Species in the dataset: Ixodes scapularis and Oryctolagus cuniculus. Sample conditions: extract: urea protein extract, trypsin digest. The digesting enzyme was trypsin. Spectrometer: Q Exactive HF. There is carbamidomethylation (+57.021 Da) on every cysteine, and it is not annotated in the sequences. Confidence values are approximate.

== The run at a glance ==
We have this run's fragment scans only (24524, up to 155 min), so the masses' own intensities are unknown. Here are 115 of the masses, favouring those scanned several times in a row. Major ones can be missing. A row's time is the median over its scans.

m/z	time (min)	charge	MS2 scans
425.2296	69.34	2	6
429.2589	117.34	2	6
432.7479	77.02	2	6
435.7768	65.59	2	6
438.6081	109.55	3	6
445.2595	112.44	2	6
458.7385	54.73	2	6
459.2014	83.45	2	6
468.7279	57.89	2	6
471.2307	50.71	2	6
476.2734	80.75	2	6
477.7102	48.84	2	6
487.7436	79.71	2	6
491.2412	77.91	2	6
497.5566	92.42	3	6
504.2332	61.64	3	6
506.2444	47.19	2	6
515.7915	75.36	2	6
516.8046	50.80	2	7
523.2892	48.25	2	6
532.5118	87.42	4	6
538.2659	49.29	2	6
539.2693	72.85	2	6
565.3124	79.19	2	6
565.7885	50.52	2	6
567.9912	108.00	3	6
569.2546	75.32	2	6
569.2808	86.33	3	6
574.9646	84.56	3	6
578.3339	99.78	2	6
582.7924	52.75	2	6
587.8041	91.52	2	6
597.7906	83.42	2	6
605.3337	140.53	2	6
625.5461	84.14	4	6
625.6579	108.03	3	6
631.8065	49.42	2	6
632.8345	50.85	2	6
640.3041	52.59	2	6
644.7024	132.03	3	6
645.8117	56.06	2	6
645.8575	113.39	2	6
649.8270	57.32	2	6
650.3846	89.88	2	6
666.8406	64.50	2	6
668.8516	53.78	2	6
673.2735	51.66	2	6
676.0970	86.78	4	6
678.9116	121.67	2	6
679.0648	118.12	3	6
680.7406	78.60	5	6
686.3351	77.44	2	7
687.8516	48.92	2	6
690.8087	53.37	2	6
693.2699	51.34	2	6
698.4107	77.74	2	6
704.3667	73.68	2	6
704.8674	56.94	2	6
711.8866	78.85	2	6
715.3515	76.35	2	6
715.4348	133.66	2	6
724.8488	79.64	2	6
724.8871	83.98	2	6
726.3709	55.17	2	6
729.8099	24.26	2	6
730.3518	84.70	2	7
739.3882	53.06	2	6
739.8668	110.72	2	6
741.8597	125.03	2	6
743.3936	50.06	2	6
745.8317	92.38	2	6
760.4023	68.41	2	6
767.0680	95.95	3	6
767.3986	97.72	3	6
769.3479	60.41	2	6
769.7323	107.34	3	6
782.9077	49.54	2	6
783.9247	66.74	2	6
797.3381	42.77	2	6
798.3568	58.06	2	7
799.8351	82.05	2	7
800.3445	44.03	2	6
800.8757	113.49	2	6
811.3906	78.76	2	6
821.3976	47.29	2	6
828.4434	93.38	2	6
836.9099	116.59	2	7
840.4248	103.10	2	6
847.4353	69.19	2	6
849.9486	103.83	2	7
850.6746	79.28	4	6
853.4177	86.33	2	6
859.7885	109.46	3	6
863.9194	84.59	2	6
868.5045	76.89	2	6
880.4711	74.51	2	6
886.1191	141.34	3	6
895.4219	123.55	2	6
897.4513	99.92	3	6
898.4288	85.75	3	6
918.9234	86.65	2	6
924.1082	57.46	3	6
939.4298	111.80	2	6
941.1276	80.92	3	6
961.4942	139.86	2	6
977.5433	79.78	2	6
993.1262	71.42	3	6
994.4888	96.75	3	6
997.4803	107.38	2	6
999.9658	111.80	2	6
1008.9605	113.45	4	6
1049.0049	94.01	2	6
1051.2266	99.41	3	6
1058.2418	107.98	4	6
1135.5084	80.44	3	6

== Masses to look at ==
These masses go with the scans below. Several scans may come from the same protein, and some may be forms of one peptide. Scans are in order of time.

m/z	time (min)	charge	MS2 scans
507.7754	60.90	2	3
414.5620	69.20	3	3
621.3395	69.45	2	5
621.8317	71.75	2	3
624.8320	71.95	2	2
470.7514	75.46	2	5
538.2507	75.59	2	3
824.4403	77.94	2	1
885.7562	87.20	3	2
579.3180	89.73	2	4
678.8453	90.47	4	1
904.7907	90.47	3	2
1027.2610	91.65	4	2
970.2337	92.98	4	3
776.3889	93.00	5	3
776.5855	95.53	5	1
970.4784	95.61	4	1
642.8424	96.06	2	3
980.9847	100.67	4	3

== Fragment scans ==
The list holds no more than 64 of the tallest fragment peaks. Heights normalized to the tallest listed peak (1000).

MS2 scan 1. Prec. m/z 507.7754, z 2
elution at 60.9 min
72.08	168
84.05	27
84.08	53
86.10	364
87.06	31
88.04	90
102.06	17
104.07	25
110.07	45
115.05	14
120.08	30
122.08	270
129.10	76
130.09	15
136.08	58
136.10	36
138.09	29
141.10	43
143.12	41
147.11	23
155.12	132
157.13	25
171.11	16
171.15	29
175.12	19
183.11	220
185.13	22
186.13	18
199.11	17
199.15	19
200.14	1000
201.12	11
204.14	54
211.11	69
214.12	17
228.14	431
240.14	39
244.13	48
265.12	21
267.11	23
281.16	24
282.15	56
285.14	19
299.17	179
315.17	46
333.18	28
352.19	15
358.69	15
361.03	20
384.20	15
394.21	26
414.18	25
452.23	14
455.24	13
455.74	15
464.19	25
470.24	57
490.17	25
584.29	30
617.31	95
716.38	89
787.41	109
First choice: NLAVFHEGK, 99%
Fragment annotation: 72.08 -> V immonium, 84.05 -> E-18 immonium, 84.08 -> K-17 immonium, 86.10 -> L/I immonium, 87.06 -> a_1, 102.06 -> E immonium, 110.07 -> H immonium, 120.08 -> F immonium, 129.10 -> y_1-18, 130.09 -> y_1-17, 143.12 -> int(AV-28), 147.11 -> y_1, 157.13 -> int(LA-28), 171.11 -> int(AV), 185.13 -> int(LA), 186.13 -> y_2-18, 200.14 -> a_2, 204.14 -> y_2, 211.11 -> b_2-17, 228.14 -> b_2, 267.11 -> int(HE), 282.15 -> b_3-17, 285.14 -> int(FH), 299.17 -> b_3, 315.17 -> y_3-18, 333.18 -> y_3, 358.69 -> y_6(2+), 384.20 -> int(VFH), 394.21 -> y_7(2+), 414.18 -> int(FHE), 452.23 -> y_4-18, 470.24 -> y_4, 617.31 -> y_5, 716.38 -> y_6, 787.41 -> y_7

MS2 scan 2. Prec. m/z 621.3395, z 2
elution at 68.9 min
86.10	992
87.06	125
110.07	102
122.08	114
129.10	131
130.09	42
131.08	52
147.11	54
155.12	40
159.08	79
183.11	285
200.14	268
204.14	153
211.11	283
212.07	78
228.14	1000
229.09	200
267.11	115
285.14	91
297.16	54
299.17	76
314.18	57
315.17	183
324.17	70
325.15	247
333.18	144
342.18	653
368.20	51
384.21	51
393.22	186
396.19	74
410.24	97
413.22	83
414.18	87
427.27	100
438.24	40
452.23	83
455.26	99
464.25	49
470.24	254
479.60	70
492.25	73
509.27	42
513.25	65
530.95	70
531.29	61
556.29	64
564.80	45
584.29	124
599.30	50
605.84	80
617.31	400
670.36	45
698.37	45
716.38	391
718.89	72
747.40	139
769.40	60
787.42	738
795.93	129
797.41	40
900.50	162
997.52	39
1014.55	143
Compared with scan 1, this peptide measures about 227.13 Da heavier. Recurring here: that scan's y_1, y_2, y_3, y_4, y_5, y_6 and y_7.
First choice: LNNLAVFHEGK, 99%
Fragment annotation: 86.10 -> L/I immonium, 87.06 -> N immonium, 110.07 -> H immonium, 129.10 -> y_1-18, 130.09 -> y_1-17, 147.11 -> y_1, 200.14 -> a_2, 204.14 -> y_2, 211.11 -> b_2-17, 228.14 -> b_2, 229.09 -> int(NN), 267.11 -> int(HE), 285.14 -> int(FH), 299.17 -> int(NLA), 314.18 -> a_3, 315.17 -> y_3-18, 324.17 -> b_3-18, 325.15 -> b_3-17, 333.18 -> y_3, 342.18 -> b_3, 384.21 -> int(VFH), 413.22 -> int(NNLA), 414.18 -> int(FHE), 438.24 -> b_4-17, 452.23 -> y_4-18, 470.24 -> y_4, 509.27 -> b_5-17, 513.25 -> int(VFHE), 556.29 -> y_10-17(2+), 564.80 -> y_10(2+), 599.30 -> y_5-18, 617.31 -> y_5, 698.37 -> y_6-18, 716.38 -> y_6, 769.40 -> y_7-18, 787.42 -> y_7, 900.50 -> y_8, 997.52 -> y_9-17, 1014.55 -> y_9

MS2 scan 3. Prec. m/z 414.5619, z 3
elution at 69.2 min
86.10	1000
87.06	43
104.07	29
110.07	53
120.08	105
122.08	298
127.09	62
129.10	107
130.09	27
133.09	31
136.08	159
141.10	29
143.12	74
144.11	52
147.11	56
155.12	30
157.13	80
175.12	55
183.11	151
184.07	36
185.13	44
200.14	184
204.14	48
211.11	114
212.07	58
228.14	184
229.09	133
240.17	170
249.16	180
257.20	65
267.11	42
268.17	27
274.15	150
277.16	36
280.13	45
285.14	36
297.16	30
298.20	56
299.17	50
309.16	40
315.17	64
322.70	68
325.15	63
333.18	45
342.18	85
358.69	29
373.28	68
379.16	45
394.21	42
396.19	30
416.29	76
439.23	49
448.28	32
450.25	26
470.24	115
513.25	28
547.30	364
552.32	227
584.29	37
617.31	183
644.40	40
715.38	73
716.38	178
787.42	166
Same neutral mass as scan 2, at another charge and at about the same time. Recurring here: that scan's b_3, y_1, y_2, y_3, y_4, y_5, y_6 and y_7.
First choice: LNNLAVFHEGK, 99%
Fragment annotation: 86.10 -> L/I immonium, 87.06 -> N immonium, 110.07 -> H immonium, 120.08 -> F immonium, 129.10 -> y_1-18, 130.09 -> y_1-17, 147.11 -> y_1, 157.13 -> int(LA-28), 185.13 -> int(LA), 200.14 -> a_2, 204.14 -> y_2, 211.11 -> b_2-17, 228.14 -> b_2, 229.09 -> int(NN), 267.11 -> int(HE), 285.14 -> int(FH), 299.17 -> int(NLA), 309.16 -> y_5(2+), 315.17 -> y_3-18, 325.15 -> b_3-17, 333.18 -> y_3, 342.18 -> b_3, 358.69 -> y_6(2+), 394.21 -> y_7(2+), 470.24 -> y_4, 513.25 -> int(VFHE), 617.31 -> y_5, 716.38 -> y_6, 787.42 -> y_7

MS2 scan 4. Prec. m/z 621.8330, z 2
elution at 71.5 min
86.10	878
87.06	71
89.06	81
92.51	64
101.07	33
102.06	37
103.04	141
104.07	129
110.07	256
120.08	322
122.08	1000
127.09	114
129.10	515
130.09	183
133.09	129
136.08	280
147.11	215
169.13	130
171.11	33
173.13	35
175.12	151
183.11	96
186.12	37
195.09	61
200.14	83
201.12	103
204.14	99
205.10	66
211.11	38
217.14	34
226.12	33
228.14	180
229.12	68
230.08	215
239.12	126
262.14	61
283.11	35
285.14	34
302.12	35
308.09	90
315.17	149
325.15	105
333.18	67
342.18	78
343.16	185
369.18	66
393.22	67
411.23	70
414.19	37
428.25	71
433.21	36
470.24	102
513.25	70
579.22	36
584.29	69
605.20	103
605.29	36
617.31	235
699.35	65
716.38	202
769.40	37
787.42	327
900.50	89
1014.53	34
Against scan 2, this peptide measures about 0.99 Da heavier. The peaks in common include scan 2's y_1, y_2, y_3, y_4, y_5, y_6, y_7 and y_8. Moved by the same mass: scan 2's b_2 to 229.12, b_3 to 343.16.
First choice: LN[Deamidated]NLAVFHEGK, 55%; LNN[Deamidated]LAVFHEGK, 40%
Fragment annotation under the best match: 86.10 -> L/I immonium, 87.06 -> N immonium, 102.06 -> E immonium, 110.07 -> H immonium, 120.08 -> F immonium, 129.10 -> y_1-18, 130.09 -> y_1-17, 147.11 -> y_1, 171.11 -> int(AV), 186.12 -> y_2-18, 200.14 -> int(NL-28), 201.12 -> a_2, 204.14 -> y_2, 211.11 -> b_2-18, 228.14 -> int(NL), 229.12 -> b_2, 230.08 -> int(N[Deamidated]N), 285.14 -> int(FH), 315.17 -> a_3, 325.15 -> b_3-18, 333.18 -> y_3, 343.16 -> b_3, 470.24 -> y_4, 513.25 -> int(VFHE), 617.31 -> y_5, 699.35 -> y_6-17, 716.38 -> y_6, 769.40 -> y_7-18, 787.42 -> y_7, 900.50 -> y_8

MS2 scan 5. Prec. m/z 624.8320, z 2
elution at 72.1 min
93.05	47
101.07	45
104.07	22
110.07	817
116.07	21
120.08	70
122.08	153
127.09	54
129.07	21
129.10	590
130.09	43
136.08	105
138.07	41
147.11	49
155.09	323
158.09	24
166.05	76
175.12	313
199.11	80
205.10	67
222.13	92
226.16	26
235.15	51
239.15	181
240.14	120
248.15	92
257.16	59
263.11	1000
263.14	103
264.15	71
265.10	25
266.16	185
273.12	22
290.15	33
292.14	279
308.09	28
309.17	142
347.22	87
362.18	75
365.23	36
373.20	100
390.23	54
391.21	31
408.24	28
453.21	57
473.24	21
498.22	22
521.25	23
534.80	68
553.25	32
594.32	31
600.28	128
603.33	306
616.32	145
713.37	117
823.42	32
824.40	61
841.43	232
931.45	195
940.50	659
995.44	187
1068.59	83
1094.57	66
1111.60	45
First choice: HK[Carbamyl]VQLFYDR, 75%; [Carbamyl]-HKVQLFYDR, 15%
Fragment annotation under the best match: 101.07 -> Q immonium, 110.07 -> H immonium, 120.08 -> F immonium, 136.08 -> Y immonium, 158.09 -> y_1-17, 175.12 -> y_1, 273.12 -> y_2-17, 290.15 -> y_2, 292.14 -> b_2-17, 309.17 -> b_2, 390.23 -> b_3-18, 391.21 -> b_3-17, 408.24 -> b_3, 453.21 -> y_3, 600.28 -> y_4, 616.32 -> parent-17(2+), 713.37 -> y_5, 823.42 -> y_6-18, 824.40 -> y_6-17, 841.43 -> y_6, 940.50 -> y_7, 1094.57 -> y_8-17, 1111.60 -> y_8

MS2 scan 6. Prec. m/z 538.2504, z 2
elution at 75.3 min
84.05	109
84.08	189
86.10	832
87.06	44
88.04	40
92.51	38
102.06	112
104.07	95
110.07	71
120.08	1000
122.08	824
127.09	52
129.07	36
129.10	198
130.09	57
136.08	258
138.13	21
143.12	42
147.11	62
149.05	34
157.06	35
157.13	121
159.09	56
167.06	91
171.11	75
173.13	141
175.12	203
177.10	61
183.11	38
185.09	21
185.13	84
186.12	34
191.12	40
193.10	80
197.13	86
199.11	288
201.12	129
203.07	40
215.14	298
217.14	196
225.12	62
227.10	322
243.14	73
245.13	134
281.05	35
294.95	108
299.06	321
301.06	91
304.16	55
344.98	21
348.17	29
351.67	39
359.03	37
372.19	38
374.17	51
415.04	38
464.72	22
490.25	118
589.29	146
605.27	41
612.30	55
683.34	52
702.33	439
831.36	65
First choice: FPEPDWER, 99%
Fragment annotation: 84.05 -> E-18 immonium, 88.04 -> D immonium, 102.06 -> E immonium, 120.08 -> F immonium, 159.09 -> W immonium, 175.12 -> y_1, 217.14 -> a_2, 245.13 -> b_2, 304.16 -> y_2, 351.67 -> y_5(2+), 374.17 -> b_3, 464.72 -> y_7(2+), 490.25 -> y_3, 605.27 -> y_4, 702.33 -> y_5, 831.36 -> y_6

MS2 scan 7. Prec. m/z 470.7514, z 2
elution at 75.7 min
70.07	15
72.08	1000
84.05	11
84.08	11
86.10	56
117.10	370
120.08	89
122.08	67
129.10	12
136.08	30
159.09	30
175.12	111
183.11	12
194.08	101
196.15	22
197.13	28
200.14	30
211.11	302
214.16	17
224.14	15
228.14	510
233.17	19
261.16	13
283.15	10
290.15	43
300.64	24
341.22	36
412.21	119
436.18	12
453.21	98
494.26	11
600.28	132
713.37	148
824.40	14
First choice: VQLFYDR, 99%
Fragment annotation: 72.08 -> V immonium, 84.05 -> Q-17 immonium, 86.10 -> L/I immonium, 120.08 -> F immonium, 136.08 -> Y immonium, 175.12 -> y_1, 200.14 -> a_2, 211.11 -> b_2-17, 228.14 -> b_2, 233.17 -> int(LF-28), 261.16 -> int(LF), 290.15 -> y_2, 300.64 -> y_4(2+), 341.22 -> b_3, 412.21 -> y_6-18(2+), 436.18 -> y_3-17, 453.21 -> y_3, 600.28 -> y_4, 713.37 -> y_5, 824.40 -> y_6-17

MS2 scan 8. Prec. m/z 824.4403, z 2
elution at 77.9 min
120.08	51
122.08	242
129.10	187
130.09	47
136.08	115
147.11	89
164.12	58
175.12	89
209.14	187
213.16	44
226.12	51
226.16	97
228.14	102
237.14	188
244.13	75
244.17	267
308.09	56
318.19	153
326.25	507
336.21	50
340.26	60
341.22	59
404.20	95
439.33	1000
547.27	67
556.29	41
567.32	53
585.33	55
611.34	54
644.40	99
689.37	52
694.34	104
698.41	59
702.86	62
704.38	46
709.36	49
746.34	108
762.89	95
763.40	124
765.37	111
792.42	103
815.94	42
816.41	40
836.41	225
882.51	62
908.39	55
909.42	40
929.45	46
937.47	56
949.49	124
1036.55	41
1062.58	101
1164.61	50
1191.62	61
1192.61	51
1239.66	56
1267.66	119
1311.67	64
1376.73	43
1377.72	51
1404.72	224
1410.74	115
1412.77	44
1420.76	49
Against scan 7, the neutral mass is about 707.38 Da heavier. Recurring here: that scan's b_2 and b_3. Shifted by that mass: scan 7's y_1 to 882.51 (y_7 here), y_5 to 1420.76 (y_11 here).
First choice: VQLFYDRTPFHPK, 99%
Fragment annotation: 120.08 -> F immonium, 129.10 -> y_1-18, 130.09 -> y_1-17, 136.08 -> Y immonium, 147.11 -> y_1, 226.16 -> y_2-18, 228.14 -> b_2, 244.17 -> y_2, 341.22 -> b_3, 702.86 -> b_11(2+), 815.94 -> parent-17(2+), 882.51 -> y_7, 1239.66 -> a_10, 1267.66 -> b_10, 1404.72 -> b_11, 1420.76 -> y_11
Apparently also in the isolation window: LVDKELIAAGFSNNR, 2+, precursor 823.96. Ions: 175.12 -> y_1, 213.16 -> b_2, 694.34 -> y_6, 765.37 -> y_7, 836.41 -> y_8, 949.49 -> y_9, 1062.58 -> y_10, 1191.62 -> y_11

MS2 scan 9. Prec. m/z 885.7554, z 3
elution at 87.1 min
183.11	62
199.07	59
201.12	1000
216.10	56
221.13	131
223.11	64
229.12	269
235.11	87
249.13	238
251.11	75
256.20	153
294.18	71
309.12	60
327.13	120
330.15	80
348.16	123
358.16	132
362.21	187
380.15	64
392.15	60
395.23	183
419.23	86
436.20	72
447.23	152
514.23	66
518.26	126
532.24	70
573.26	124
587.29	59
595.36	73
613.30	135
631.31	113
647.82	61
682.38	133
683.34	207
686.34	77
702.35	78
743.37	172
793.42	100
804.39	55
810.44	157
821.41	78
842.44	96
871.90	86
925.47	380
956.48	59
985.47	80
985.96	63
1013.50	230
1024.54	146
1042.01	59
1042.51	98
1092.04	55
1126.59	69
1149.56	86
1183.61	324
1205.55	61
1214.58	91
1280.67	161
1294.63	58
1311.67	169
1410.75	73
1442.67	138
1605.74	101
First choice: DIESQLNLHYGSNCVDQSSITFK, 99%
Fragment annotation: 201.12 -> a_2, 216.10 -> int(SQ), 221.13 -> int(TF-28), 229.12 -> b_2, 249.13 -> int(TF), 294.18 -> y_2, 358.16 -> b_3, 362.21 -> int(ITF), 395.23 -> y_3, 573.26 -> b_5, 595.36 -> y_5, 682.38 -> y_6, 686.34 -> b_6, 793.42 -> y_7-17, 810.44 -> y_7, 871.90 -> y_15(2+), 925.47 -> y_8, 985.47 -> y_17(2+), 1024.54 -> y_9, 1042.01 -> y_18(2+), 1042.51 -> y_18(2+) iso1, 1149.56 -> y_20(2+), 1205.55 -> y_21-17(2+), 1442.67 -> y_13, 1605.74 -> y_14

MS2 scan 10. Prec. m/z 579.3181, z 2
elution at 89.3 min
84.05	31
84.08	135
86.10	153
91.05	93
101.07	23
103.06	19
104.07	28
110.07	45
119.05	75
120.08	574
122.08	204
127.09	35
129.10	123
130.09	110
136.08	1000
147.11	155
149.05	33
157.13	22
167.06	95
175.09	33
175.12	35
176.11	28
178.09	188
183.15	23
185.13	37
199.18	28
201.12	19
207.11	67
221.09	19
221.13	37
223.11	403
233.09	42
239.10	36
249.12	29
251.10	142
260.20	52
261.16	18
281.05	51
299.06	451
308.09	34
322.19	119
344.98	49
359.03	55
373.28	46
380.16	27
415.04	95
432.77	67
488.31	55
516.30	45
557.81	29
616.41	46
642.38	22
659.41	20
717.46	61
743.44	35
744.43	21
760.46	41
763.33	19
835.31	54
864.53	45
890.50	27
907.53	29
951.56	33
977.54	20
First choice: YSFTK[Carbamyl]DLLK, 90%
Fragment annotation: 84.08 -> K-17 immonium, 86.10 -> L/I immonium, 120.08 -> F immonium, 129.10 -> y_1-18, 130.09 -> y_1-17, 136.08 -> Y immonium, 147.11 -> y_1, 221.13 -> int(FT-28), 223.11 -> a_2, 233.09 -> b_2-18, 249.12 -> int(FT), 251.10 -> b_2, 260.20 -> y_2, 373.28 -> y_3, 380.16 -> b_3-18, 488.31 -> y_4, 642.38 -> y_5-17, 659.41 -> y_5, 760.46 -> y_6, 890.50 -> y_7-17, 907.53 -> y_7, 977.54 -> y_8-17

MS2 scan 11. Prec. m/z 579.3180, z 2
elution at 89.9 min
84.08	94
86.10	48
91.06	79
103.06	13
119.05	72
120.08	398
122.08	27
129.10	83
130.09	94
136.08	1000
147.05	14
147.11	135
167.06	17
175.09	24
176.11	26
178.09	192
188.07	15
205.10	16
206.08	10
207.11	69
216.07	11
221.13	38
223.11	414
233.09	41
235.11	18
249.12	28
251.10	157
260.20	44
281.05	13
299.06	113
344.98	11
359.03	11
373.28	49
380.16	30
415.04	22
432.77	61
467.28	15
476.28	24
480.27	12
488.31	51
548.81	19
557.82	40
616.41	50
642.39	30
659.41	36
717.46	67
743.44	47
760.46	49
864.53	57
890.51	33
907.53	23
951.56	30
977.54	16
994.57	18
Same precursor as scan 10. Shared peaks include that scan's b_2, y_1, y_2, y_3, y_4, y_5, y_6 and y_7.
First choice: YSFTK[Carbamyl]DLLK, 90%
Fragment annotation: 84.08 -> K-17 immonium, 86.10 -> L/I immonium, 120.08 -> F immonium, 129.10 -> y_1-18, 130.09 -> y_1-17, 136.08 -> Y immonium, 147.11 -> y_1, 207.11 -> int(SF-28), 221.13 -> int(FT-28), 223.11 -> a_2, 233.09 -> b_2-18, 235.11 -> int(SF), 249.12 -> int(FT), 251.10 -> b_2, 260.20 -> y_2, 373.28 -> y_3, 380.16 -> b_3-18, 488.31 -> y_4, 642.39 -> y_5-17, 659.41 -> y_5, 743.44 -> y_6-17, 760.46 -> y_6, 890.51 -> y_7-17, 907.53 -> y_7, 977.54 -> y_8-17, 994.57 -> y_8

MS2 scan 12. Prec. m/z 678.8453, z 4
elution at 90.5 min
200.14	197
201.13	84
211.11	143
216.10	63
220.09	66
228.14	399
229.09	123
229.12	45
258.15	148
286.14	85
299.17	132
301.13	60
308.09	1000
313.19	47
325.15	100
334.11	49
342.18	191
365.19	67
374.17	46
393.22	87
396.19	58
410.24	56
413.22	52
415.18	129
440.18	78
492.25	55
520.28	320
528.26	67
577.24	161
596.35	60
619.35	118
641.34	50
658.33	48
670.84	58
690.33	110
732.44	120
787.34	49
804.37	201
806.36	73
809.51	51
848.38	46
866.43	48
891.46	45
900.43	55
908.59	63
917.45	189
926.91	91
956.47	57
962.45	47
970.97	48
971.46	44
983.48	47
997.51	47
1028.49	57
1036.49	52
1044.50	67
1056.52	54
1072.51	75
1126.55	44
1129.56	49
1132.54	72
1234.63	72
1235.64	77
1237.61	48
Against scan 3, this peptide measures about 1470.69 Da heavier. Shared peaks include that scan's b_2 and b_3. Moved by the same mass, divided by the ion's charge: that scan's y_5(2+) to 1044.50 (y_18(2+) here), y_7(2+) to 1129.56 (y_20(2+) here).
First choice: LNNLAVFHEGKDIESQLNLHYGSN, 99%
Fragment annotation: 200.14 -> a_2, 211.11 -> b_2-17, 220.09 -> y_2, 228.14 -> b_2, 299.17 -> int(NLA), 325.15 -> b_3-17, 342.18 -> b_3, 365.19 -> int(NLH), 413.22 -> int(NNLA), 440.18 -> y_4, 528.26 -> int(NLHY), 577.24 -> y_5, 690.33 -> y_6, 787.34 -> y_7-17, 804.37 -> y_7, 900.43 -> y_8-17, 917.45 -> y_8, 962.45 -> y_17-17(2+), 970.97 -> y_17(2+), 1028.49 -> y_9-17, 1044.50 -> y_18(2+), 1129.56 -> y_20(2+), 1132.54 -> y_10

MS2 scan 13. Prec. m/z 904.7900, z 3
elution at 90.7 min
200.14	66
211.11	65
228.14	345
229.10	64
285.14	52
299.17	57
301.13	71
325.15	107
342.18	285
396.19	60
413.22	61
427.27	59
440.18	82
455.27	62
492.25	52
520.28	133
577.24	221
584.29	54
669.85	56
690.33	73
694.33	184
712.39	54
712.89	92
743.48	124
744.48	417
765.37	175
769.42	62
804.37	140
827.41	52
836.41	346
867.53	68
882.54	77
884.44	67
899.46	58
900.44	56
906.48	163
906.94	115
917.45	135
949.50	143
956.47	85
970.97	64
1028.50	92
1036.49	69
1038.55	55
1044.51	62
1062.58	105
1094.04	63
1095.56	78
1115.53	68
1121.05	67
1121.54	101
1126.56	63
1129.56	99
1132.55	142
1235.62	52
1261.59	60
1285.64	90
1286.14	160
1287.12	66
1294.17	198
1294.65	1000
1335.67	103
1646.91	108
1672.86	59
The same neutral mass as scan 12, in a different charge state and at about the same time. Shared peaks include that scan's y_5, y_6, y_7, y_8, y_10, y_17(2+), y_18(2+) and y_20(2+).
First choice: LNNLAVFHEGKDIESQLNLHYGSN, 99%
Fragment annotation: 200.14 -> a_2, 211.11 -> b_2-17, 228.14 -> b_2, 299.17 -> int(NLA), 325.15 -> b_3-17, 342.18 -> b_3, 413.22 -> int(NNLA), 427.27 -> a_4, 440.18 -> y_4, 455.27 -> b_4, 577.24 -> y_5, 669.85 -> b_12(2+), 690.33 -> y_6, 804.37 -> y_7, 899.46 -> y_8-18, 900.44 -> y_8-17, 917.45 -> y_8, 970.97 -> y_17(2+), 1038.55 -> b_9, 1044.51 -> y_18(2+), 1094.04 -> y_19(2+), 1095.56 -> b_10, 1115.53 -> y_10-17, 1121.05 -> y_20-17(2+), 1121.54 -> y_20-17(2+) iso1, 1129.56 -> y_20(2+), 1132.55 -> y_10, 1261.59 -> y_11

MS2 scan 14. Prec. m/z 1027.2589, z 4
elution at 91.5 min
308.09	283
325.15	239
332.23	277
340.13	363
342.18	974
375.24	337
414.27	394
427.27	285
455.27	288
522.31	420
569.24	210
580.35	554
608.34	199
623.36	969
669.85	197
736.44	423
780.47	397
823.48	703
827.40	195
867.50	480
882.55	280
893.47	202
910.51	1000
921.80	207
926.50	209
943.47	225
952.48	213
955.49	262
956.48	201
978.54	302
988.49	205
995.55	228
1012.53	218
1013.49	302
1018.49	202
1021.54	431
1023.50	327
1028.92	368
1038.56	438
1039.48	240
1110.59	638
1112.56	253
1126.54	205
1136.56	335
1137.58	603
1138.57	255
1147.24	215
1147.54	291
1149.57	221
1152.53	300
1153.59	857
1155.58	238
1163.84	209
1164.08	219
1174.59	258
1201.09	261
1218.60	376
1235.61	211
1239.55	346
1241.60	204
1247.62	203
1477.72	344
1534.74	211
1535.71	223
First choice: LNNLAVFHEGKDIESQLNLHYGSNCVDQSSITFK[Carbamyl]GK, 35%; anything else, 65%
Fragment annotation: 325.15 -> b_3-17, 342.18 -> b_3, 375.24 -> y_3, 427.27 -> a_4, 455.27 -> b_4, 522.31 -> y_4, 608.34 -> b_6-17, 623.36 -> y_5, 669.85 -> b_12(2+), 736.44 -> y_6, 823.48 -> y_7, 893.47 -> y_8-17, 910.51 -> y_8, 1021.54 -> y_9-17, 1023.50 -> b_27(3+), 1038.56 -> y_9, 1136.56 -> y_10-17, 1153.59 -> y_10, 1534.74 -> b_27(2+)

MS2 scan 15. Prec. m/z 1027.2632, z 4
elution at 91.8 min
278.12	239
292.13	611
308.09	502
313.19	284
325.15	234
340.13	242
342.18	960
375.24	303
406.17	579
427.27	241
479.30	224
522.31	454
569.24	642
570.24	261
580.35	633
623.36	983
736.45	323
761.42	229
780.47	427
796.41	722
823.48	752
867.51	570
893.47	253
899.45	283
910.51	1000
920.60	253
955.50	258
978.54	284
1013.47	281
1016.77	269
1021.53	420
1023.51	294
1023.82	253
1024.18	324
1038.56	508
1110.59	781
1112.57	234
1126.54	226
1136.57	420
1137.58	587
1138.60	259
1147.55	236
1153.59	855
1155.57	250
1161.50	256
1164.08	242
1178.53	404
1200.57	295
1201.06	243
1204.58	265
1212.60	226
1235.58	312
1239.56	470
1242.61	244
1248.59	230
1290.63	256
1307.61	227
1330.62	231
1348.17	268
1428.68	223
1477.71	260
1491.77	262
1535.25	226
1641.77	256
First choice: LNNLAVFHEGKDIESQLNLHYGSNCVDQSSITFK[Carbamyl]GK, 30%; LNNLAVFHEGKDIESQLNLHYGSNCVDQSSITFKGK[Carbamyl], 10%; anything else, 60%
Fragment annotation under the best match: 325.15 -> b_3-17, 342.18 -> b_3, 375.24 -> y_3, 522.31 -> y_4, 623.36 -> y_5, 736.45 -> y_6, 823.48 -> y_7, 893.47 -> y_8-17, 910.51 -> y_8, 1021.53 -> y_9-17, 1023.51 -> b_27(3+), 1038.56 -> y_9, 1136.57 -> y_10-17, 1147.55 -> y_20-17(2+), 1153.59 -> y_10

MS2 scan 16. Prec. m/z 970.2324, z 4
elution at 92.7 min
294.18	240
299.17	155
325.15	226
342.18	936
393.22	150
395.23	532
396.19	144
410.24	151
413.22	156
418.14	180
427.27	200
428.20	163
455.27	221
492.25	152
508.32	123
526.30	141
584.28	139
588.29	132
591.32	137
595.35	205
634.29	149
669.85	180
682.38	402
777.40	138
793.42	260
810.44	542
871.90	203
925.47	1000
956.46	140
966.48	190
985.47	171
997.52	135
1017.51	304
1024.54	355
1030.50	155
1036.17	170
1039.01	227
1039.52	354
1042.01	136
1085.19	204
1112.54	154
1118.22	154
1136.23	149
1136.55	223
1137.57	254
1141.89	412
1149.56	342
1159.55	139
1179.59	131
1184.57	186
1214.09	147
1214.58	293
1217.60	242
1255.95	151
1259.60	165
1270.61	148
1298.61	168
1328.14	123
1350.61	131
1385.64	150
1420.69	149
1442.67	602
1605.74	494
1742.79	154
Against scan 12, this peptide measures about 1165.55 Da heavier. The peaks in common include scan 12's b_3. Moved by the same mass: that scan's y_2 to 1385.64 (y_12 here), y_4 to 1605.74 (y_14 here), y_5 to 1742.79 (y_15 here).
First choice: LNNLAVFHEGKDIESQLNLHYGSNCVDQSSITFK, 99%
Fragment annotation: 294.18 -> y_2, 299.17 -> int(NLA), 325.15 -> b_3-17, 342.18 -> b_3, 395.23 -> y_3, 413.22 -> int(NNLA), 427.27 -> a_4, 455.27 -> b_4, 508.32 -> y_4, 526.30 -> b_5, 595.35 -> y_5, 669.85 -> b_12(2+), 682.38 -> y_6, 793.42 -> y_7-17, 810.44 -> y_7, 871.90 -> y_15(2+), 925.47 -> y_8, 985.47 -> y_17(2+), 1024.54 -> y_9, 1036.17 -> y_27(3+), 1042.01 -> y_18(2+), 1085.19 -> y_28(3+), 1118.22 -> y_29(3+), 1141.89 -> y_30(3+), 1149.56 -> y_20(2+), 1179.59 -> y_31(3+), 1184.57 -> y_10, 1217.60 -> y_32(3+), 1270.61 -> y_22(2+), 1298.61 -> y_11, 1328.14 -> y_23(2+), 1385.64 -> y_12, 1420.69 -> y_25(2+), 1442.67 -> y_13, 1605.74 -> y_14, 1742.79 -> y_15

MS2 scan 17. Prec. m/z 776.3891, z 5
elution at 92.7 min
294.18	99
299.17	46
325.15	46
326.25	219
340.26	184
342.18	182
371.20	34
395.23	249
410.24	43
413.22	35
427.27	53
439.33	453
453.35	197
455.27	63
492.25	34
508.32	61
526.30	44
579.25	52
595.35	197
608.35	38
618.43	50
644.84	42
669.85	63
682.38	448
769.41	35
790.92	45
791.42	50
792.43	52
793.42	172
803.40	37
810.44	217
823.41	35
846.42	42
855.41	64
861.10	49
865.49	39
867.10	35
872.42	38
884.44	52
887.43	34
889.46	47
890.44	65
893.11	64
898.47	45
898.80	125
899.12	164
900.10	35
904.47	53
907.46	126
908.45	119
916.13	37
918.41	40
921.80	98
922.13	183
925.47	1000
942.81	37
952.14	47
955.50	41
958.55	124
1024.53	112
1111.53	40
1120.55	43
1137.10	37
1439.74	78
Same neutral mass as scan 16, in a different charge state and at about the same time. Recurring here: that scan's y_2, y_3, y_4, y_5, y_6, y_7, y_8 and y_9.
First choice: LNNLAVFHEGKDIESQLNLHYGSNCVDQSSITFK, 90%
Fragment annotation: 294.18 -> y_2, 299.17 -> int(NLA), 325.15 -> b_3-17, 342.18 -> b_3, 395.23 -> y_3, 413.22 -> int(NNLA), 427.27 -> a_4, 455.27 -> b_4, 508.32 -> y_4, 526.30 -> b_5, 595.35 -> y_5, 608.35 -> b_6-17, 669.85 -> b_12(2+), 682.38 -> y_6, 790.92 -> b_14(2+), 791.42 -> b_14(2+) iso1, 792.43 -> y_7-18, 793.42 -> y_7-17, 810.44 -> y_7, 889.46 -> b_16-18(2+), 898.47 -> b_16(2+), 898.80 -> b_24(3+), 907.46 -> y_8-18, 908.45 -> y_8-17, 925.47 -> y_8, 952.14 -> b_25(3+), 1024.53 -> y_9, 1137.10 -> b_20(2+)

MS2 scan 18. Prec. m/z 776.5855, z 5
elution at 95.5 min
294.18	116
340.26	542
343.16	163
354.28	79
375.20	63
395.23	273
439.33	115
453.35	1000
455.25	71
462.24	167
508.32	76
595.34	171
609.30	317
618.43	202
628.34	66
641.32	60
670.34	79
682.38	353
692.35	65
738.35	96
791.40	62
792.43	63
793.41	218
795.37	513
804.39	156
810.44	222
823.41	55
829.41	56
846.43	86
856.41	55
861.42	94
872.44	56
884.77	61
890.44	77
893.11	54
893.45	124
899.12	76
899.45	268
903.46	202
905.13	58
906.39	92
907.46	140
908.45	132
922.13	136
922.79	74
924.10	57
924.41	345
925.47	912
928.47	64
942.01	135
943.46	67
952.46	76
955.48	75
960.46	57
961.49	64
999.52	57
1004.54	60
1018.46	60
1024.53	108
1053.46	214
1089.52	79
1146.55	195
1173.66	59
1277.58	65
First choice: LN[Deamidated]NLAVFHEGKDIESQLNLHYGSNCVDQSSITFK, 45%; LNN[Deamidated]LAVFHEGKDIESQLNLHYGSNCVDQSSITFK, 40%
Fragment annotation under the best match: 294.18 -> y_2, 343.16 -> b_3, 395.23 -> y_3, 455.25 -> int(AVFH), 508.32 -> y_4, 595.34 -> y_5, 670.34 -> b_12(2+), 682.38 -> y_6, 791.40 -> b_14(2+), 792.43 -> y_7-18, 793.41 -> y_7-17, 810.44 -> y_7, 890.44 -> b_16-17(2+), 893.45 -> b_8-17, 899.12 -> b_24(3+), 907.46 -> y_8-18, 908.45 -> y_8-17, 925.47 -> y_8, 952.46 -> b_25(3+), 1024.53 -> y_9

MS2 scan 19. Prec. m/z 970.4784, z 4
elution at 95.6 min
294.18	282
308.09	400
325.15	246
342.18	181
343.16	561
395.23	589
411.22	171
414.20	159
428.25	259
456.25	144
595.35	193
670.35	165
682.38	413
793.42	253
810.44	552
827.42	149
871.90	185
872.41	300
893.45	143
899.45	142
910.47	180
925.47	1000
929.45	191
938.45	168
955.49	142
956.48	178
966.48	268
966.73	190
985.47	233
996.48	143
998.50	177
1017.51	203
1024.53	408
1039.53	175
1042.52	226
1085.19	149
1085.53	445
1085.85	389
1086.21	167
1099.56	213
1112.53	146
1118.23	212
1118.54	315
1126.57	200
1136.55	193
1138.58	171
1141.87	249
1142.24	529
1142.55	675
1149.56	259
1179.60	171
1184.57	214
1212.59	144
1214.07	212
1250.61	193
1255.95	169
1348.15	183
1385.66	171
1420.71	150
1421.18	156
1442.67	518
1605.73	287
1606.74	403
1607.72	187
Against scan 17, the neutral mass is about 0.98 Da heavier. Shared peaks include that scan's y_2, y_3, y_5, y_6, y_7, y_8 and y_9. Shifted by that mass, divided by the ion's charge: scan 17's b_3 to 343.16, b_4 to 456.25, b_12(2+) to 670.35.
First choice: LN[Deamidated]NLAVFHEGKDIESQLNLHYGSNCVDQSSITFK, 55%; LNN[Deamidated]LAVFHEGKDIESQLNLHYGSNCVDQSSITFK, 40%
Fragment annotation under the best match: 294.18 -> y_2, 325.15 -> b_3-18, 343.16 -> b_3, 395.23 -> y_3, 414.20 -> int(N[Deamidated]NLA), 428.25 -> a_4, 456.25 -> b_4, 595.35 -> y_5, 670.35 -> b_12(2+), 682.38 -> y_6, 793.42 -> y_7-17, 810.44 -> y_7, 871.90 -> y_15(2+), 872.41 -> y_15(2+) iso1, 893.45 -> b_8-17, 910.47 -> b_8, 925.47 -> y_8, 955.49 -> b_17(2+), 985.47 -> y_17(2+), 1024.53 -> y_9, 1039.53 -> b_9, 1085.19 -> y_28(3+), 1085.53 -> y_28(3+) iso1, 1118.23 -> y_29(3+), 1141.87 -> y_30(3+), 1149.56 -> y_20(2+), 1179.60 -> y_31(3+), 1184.57 -> y_10, 1214.07 -> y_21(2+), 1255.95 -> y_33(3+), 1348.15 -> b_24(2+), 1385.66 -> y_12, 1420.71 -> y_25(2+), 1442.67 -> y_13, 1605.73 -> y_14, 1606.74 -> y_14 iso1

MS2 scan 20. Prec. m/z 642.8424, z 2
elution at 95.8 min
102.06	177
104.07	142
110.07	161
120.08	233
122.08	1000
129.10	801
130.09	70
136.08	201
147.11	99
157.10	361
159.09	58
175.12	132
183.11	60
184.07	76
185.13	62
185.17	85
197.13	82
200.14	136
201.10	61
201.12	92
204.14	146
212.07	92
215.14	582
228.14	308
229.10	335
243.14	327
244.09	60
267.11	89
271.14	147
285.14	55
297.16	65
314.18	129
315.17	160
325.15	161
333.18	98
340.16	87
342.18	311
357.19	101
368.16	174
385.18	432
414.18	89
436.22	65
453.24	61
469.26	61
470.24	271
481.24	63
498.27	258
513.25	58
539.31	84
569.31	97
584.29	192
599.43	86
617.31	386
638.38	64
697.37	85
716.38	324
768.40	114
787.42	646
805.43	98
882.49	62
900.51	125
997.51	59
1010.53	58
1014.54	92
Compared with scan 2, this peptide measures about 43.01 Da heavier. Recurring here: that scan's y_2, y_3, y_4, y_5, y_6, y_7, y_8 and y_9. Shifted by that mass: that scan's b_2 to 271.14, b_3 to 385.18.
First choice: [Carbamyl]-LNNLAVFHEGK, 90%
Fragment annotation: 102.06 -> E immonium, 110.07 -> H immonium, 120.08 -> F immonium, 129.10 -> a_1, 130.09 -> y_1-17, 147.11 -> y_1, 157.10 -> b_1, 185.13 -> int(LA), 200.14 -> int(NL-28), 201.10 -> int(NN-28), 204.14 -> y_2, 228.14 -> int(NL), 229.10 -> int(NN), 267.11 -> int(HE), 271.14 -> b_2, 285.14 -> int(FH), 315.17 -> y_3-18, 333.18 -> y_3, 342.18 -> int(NNL), 357.19 -> a_3, 368.16 -> b_3-17, 385.18 -> b_3, 414.18 -> int(FHE), 470.24 -> y_4, 481.24 -> b_4-17, 498.27 -> b_4, 513.25 -> int(VFHE), 569.31 -> b_5, 617.31 -> y_5, 716.38 -> y_6, 787.42 -> y_7, 882.49 -> y_8-18, 900.51 -> y_8, 997.51 -> y_9-17, 1014.54 -> y_9

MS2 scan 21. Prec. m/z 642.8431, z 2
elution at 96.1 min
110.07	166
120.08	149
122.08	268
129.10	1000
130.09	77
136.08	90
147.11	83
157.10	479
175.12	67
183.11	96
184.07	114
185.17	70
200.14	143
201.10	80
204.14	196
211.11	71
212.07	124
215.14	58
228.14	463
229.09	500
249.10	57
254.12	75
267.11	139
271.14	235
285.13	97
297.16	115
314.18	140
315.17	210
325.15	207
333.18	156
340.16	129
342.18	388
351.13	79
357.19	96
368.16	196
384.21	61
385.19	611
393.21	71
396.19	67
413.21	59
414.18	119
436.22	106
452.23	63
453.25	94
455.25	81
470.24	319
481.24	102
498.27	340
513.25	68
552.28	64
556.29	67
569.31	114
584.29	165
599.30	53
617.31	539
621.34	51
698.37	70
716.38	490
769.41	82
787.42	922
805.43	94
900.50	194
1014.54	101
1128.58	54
Same precursor as scan 20 and at about the same time. Recurring here: that scan's y_2, y_3, y_4, y_5, y_6, y_7, y_8 and y_9.
First choice: [Carbamyl]-LNNLAVFHEGK, 90%
Fragment annotation: 110.07 -> H immonium, 120.08 -> F immonium, 129.10 -> a_1, 130.09 -> y_1-17, 147.11 -> y_1, 157.10 -> b_1, 200.14 -> int(NL-28), 201.10 -> int(NN-28), 204.14 -> y_2, 228.14 -> int(NL), 229.09 -> int(NN), 249.10 -> int(HE-18), 254.12 -> b_2-17, 267.11 -> int(HE), 271.14 -> b_2, 315.17 -> y_3-18, 333.18 -> y_3, 342.18 -> int(NNL), 357.19 -> a_3, 368.16 -> b_3-17, 384.21 -> int(VFH), 385.19 -> b_3, 413.21 -> int(NNLA), 414.18 -> int(FHE), 452.23 -> y_4-18, 455.25 -> int(AVFH), 470.24 -> y_4, 481.24 -> b_4-17, 498.27 -> b_4, 513.25 -> int(VFHE), 552.28 -> b_5-17, 556.29 -> y_10-17(2+), 569.31 -> b_5, 599.30 -> y_5-18, 617.31 -> y_5, 698.37 -> y_6-18, 716.38 -> y_6, 769.41 -> y_7-18, 787.42 -> y_7, 900.50 -> y_8, 1014.54 -> y_9, 1128.58 -> y_10

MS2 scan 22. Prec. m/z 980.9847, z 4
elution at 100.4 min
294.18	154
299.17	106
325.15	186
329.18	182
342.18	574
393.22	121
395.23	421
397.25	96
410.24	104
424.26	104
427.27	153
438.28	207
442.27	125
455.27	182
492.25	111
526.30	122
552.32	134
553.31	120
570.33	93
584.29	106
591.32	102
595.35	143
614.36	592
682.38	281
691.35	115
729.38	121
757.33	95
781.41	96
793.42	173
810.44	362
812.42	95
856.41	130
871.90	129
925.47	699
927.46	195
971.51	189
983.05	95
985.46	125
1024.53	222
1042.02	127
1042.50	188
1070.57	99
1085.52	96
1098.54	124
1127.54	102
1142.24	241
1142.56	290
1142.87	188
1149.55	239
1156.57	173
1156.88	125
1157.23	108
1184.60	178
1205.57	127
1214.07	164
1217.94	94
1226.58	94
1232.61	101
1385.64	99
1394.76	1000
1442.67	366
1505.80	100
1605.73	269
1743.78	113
Compared with scan 17, this peptide measures about 43.00 Da heavier. The peaks in common include scan 17's b_5, y_2, y_3, y_5, y_6, y_7, y_8 and y_9. Shifted by that mass, divided by the ion's charge: scan 17's b_12(2+) to 691.35, b_14(2+) to 812.42.
First choice: LNNLAVFHEGK[Carbamyl]DIESQLNLHYGSNCVDQSSITFK, 85%; anything else, 15%
Fragment annotation: 294.18 -> y_2, 299.17 -> int(NLA), 325.15 -> b_3-17, 329.18 -> int(SQL), 342.18 -> b_3, 395.23 -> y_3, 427.27 -> a_4, 455.27 -> b_4, 526.30 -> b_5, 595.35 -> y_5, 682.38 -> y_6, 691.35 -> b_12(2+), 793.42 -> y_7-17, 810.44 -> y_7, 812.42 -> b_14(2+), 871.90 -> y_15(2+), 925.47 -> y_8, 985.46 -> y_17(2+), 1024.53 -> y_9, 1149.55 -> y_20(2+), 1205.57 -> y_21-17(2+), 1214.07 -> y_21(2+), 1385.64 -> y_12, 1442.67 -> y_13, 1605.73 -> y_14

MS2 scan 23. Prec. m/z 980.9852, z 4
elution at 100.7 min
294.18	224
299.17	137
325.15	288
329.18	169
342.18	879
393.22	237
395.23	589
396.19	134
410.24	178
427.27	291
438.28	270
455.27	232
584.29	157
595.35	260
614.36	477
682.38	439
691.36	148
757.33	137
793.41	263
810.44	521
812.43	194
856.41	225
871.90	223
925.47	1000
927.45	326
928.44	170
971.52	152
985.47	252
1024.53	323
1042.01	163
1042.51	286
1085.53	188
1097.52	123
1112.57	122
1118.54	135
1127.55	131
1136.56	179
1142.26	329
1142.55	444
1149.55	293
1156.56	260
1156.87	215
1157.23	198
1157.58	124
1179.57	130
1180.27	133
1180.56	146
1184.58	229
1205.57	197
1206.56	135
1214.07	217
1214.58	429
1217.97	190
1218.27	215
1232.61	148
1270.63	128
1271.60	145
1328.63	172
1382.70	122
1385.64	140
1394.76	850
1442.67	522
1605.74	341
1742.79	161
The same precursor as scan 22 and at about the same time. Shared peaks include scan 22's y_9, y_12, y_13, y_14, y_15(2+), y_17(2+), y_20(2+) and y_21(2+).
First choice: LNNLAVFHEGK[Carbamyl]DIESQLNLHYGSNCVDQSSITFK, 80%; anything else, 20%
Fragment annotation: 294.18 -> y_2, 299.17 -> int(NLA), 325.15 -> b_3-17, 329.18 -> int(SQL), 342.18 -> b_3, 395.23 -> y_3, 427.27 -> a_4, 455.27 -> b_4, 595.35 -> y_5, 682.38 -> y_6, 691.36 -> b_12(2+), 793.41 -> y_7-17, 810.44 -> y_7, 812.43 -> b_14(2+), 871.90 -> y_15(2+), 925.47 -> y_8, 928.44 -> y_16(2+), 985.47 -> y_17(2+), 1024.53 -> y_9, 1042.01 -> y_18(2+), 1042.51 -> y_18(2+) iso1, 1097.52 -> y_19-17(2+), 1149.55 -> y_20(2+), 1184.58 -> y_10, 1205.57 -> y_21-17(2+), 1214.07 -> y_21(2+), 1214.58 -> y_21(2+) iso1, 1270.63 -> y_22(2+), 1385.64 -> y_12, 1442.67 -> y_13, 1605.74 -> y_14, 1742.79 -> y_15

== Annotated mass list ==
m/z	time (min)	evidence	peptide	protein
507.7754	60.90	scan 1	NLAVFHEGK	Putative vitellogenin-2 (A0A4D5RG15)
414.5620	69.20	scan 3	LNNLAVFHEGK	Putative vitellogenin-2 (A0A4D5RG15)
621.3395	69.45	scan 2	LNNLAVFHEGK	Putative vitellogenin-2 (A0A4D5RG15)
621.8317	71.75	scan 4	LN[Deamidated]NLAVFHEGK (site uncertain)	Putative vitellogenin-2 (A0A4D5RG15)
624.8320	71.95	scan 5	HK[Carbamyl]VQLFYDR (site uncertain)	Putative vitellogenin-2 (A0A4D5RG15)
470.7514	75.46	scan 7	VQLFYDR	Putative vitellogenin-2 (A0A4D5RG15)
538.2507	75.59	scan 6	FPEPDWER	Putative vitellogenin-2 (A0A4D5RG15)
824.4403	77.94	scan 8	VQLFYDRTPFHPK	Putative vitellogenin-2 (A0A4D5RG15)
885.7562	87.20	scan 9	DIESQLNLHYGSNCVDQSSITFK	Putative vitellogenin-2 (A0A4D5RG15)
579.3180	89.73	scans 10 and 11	YSFTK[Carbamyl]DLLK	Putative vitellogenin-2 (A0A4D5RG15)
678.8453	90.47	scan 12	LNNLAVFHEGKDIESQLNLHYGSN	Putative vitellogenin-2 (A0A4D5RG15)
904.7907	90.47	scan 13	LNNLAVFHEGKDIESQLNLHYGSN	Putative vitellogenin-2 (A0A4D5RG15)
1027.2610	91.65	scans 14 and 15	LNNLAVFHEGKDIESQLNLHYGSNCVDQSSITFK[Carbamyl]GK (only a guess)	Putative vitellogenin-2 (A0A4D5RG15), if the peptide is right
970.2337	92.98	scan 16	LNNLAVFHEGKDIESQLNLHYGSNCVDQSSITFK	Putative vitellogenin-2 (A0A4D5RG15)
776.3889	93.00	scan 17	LNNLAVFHEGKDIESQLNLHYGSNCVDQSSITFK	Putative vitellogenin-2 (A0A4D5RG15)
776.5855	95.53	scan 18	LN[Deamidated]NLAVFHEGKDIESQLNLHYGSNCVDQSSITFK (site uncertain)	Putative vitellogenin-2 (A0A4D5RG15)
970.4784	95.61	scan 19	LN[Deamidated]NLAVFHEGKDIESQLNLHYGSNCVDQSSITFK (site uncertain)	Putative vitellogenin-2 (A0A4D5RG15)
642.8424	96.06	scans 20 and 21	[Carbamyl]-LNNLAVFHEGK	Putative vitellogenin-2 (A0A4D5RG15)
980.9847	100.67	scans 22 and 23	LNNLAVFHEGK[Carbamyl]DIESQLNLHYGSNCVDQSSITFK	Putative vitellogenin-2 (A0A4D5RG15)

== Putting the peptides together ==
- Scans 1, 2, 3, 4, 5, 6, 7, 8, 9, 10, 11, 12, 13, 16, 17, 18, 19, 20, 21 and 22: 10 peptides of Putative vitellogenin-2 (A0A4D5RG15). These scans cover residues 1105-1128 and 1143-1184 of its 1537 residues. Scans 14, 15 and 23 may belong here too.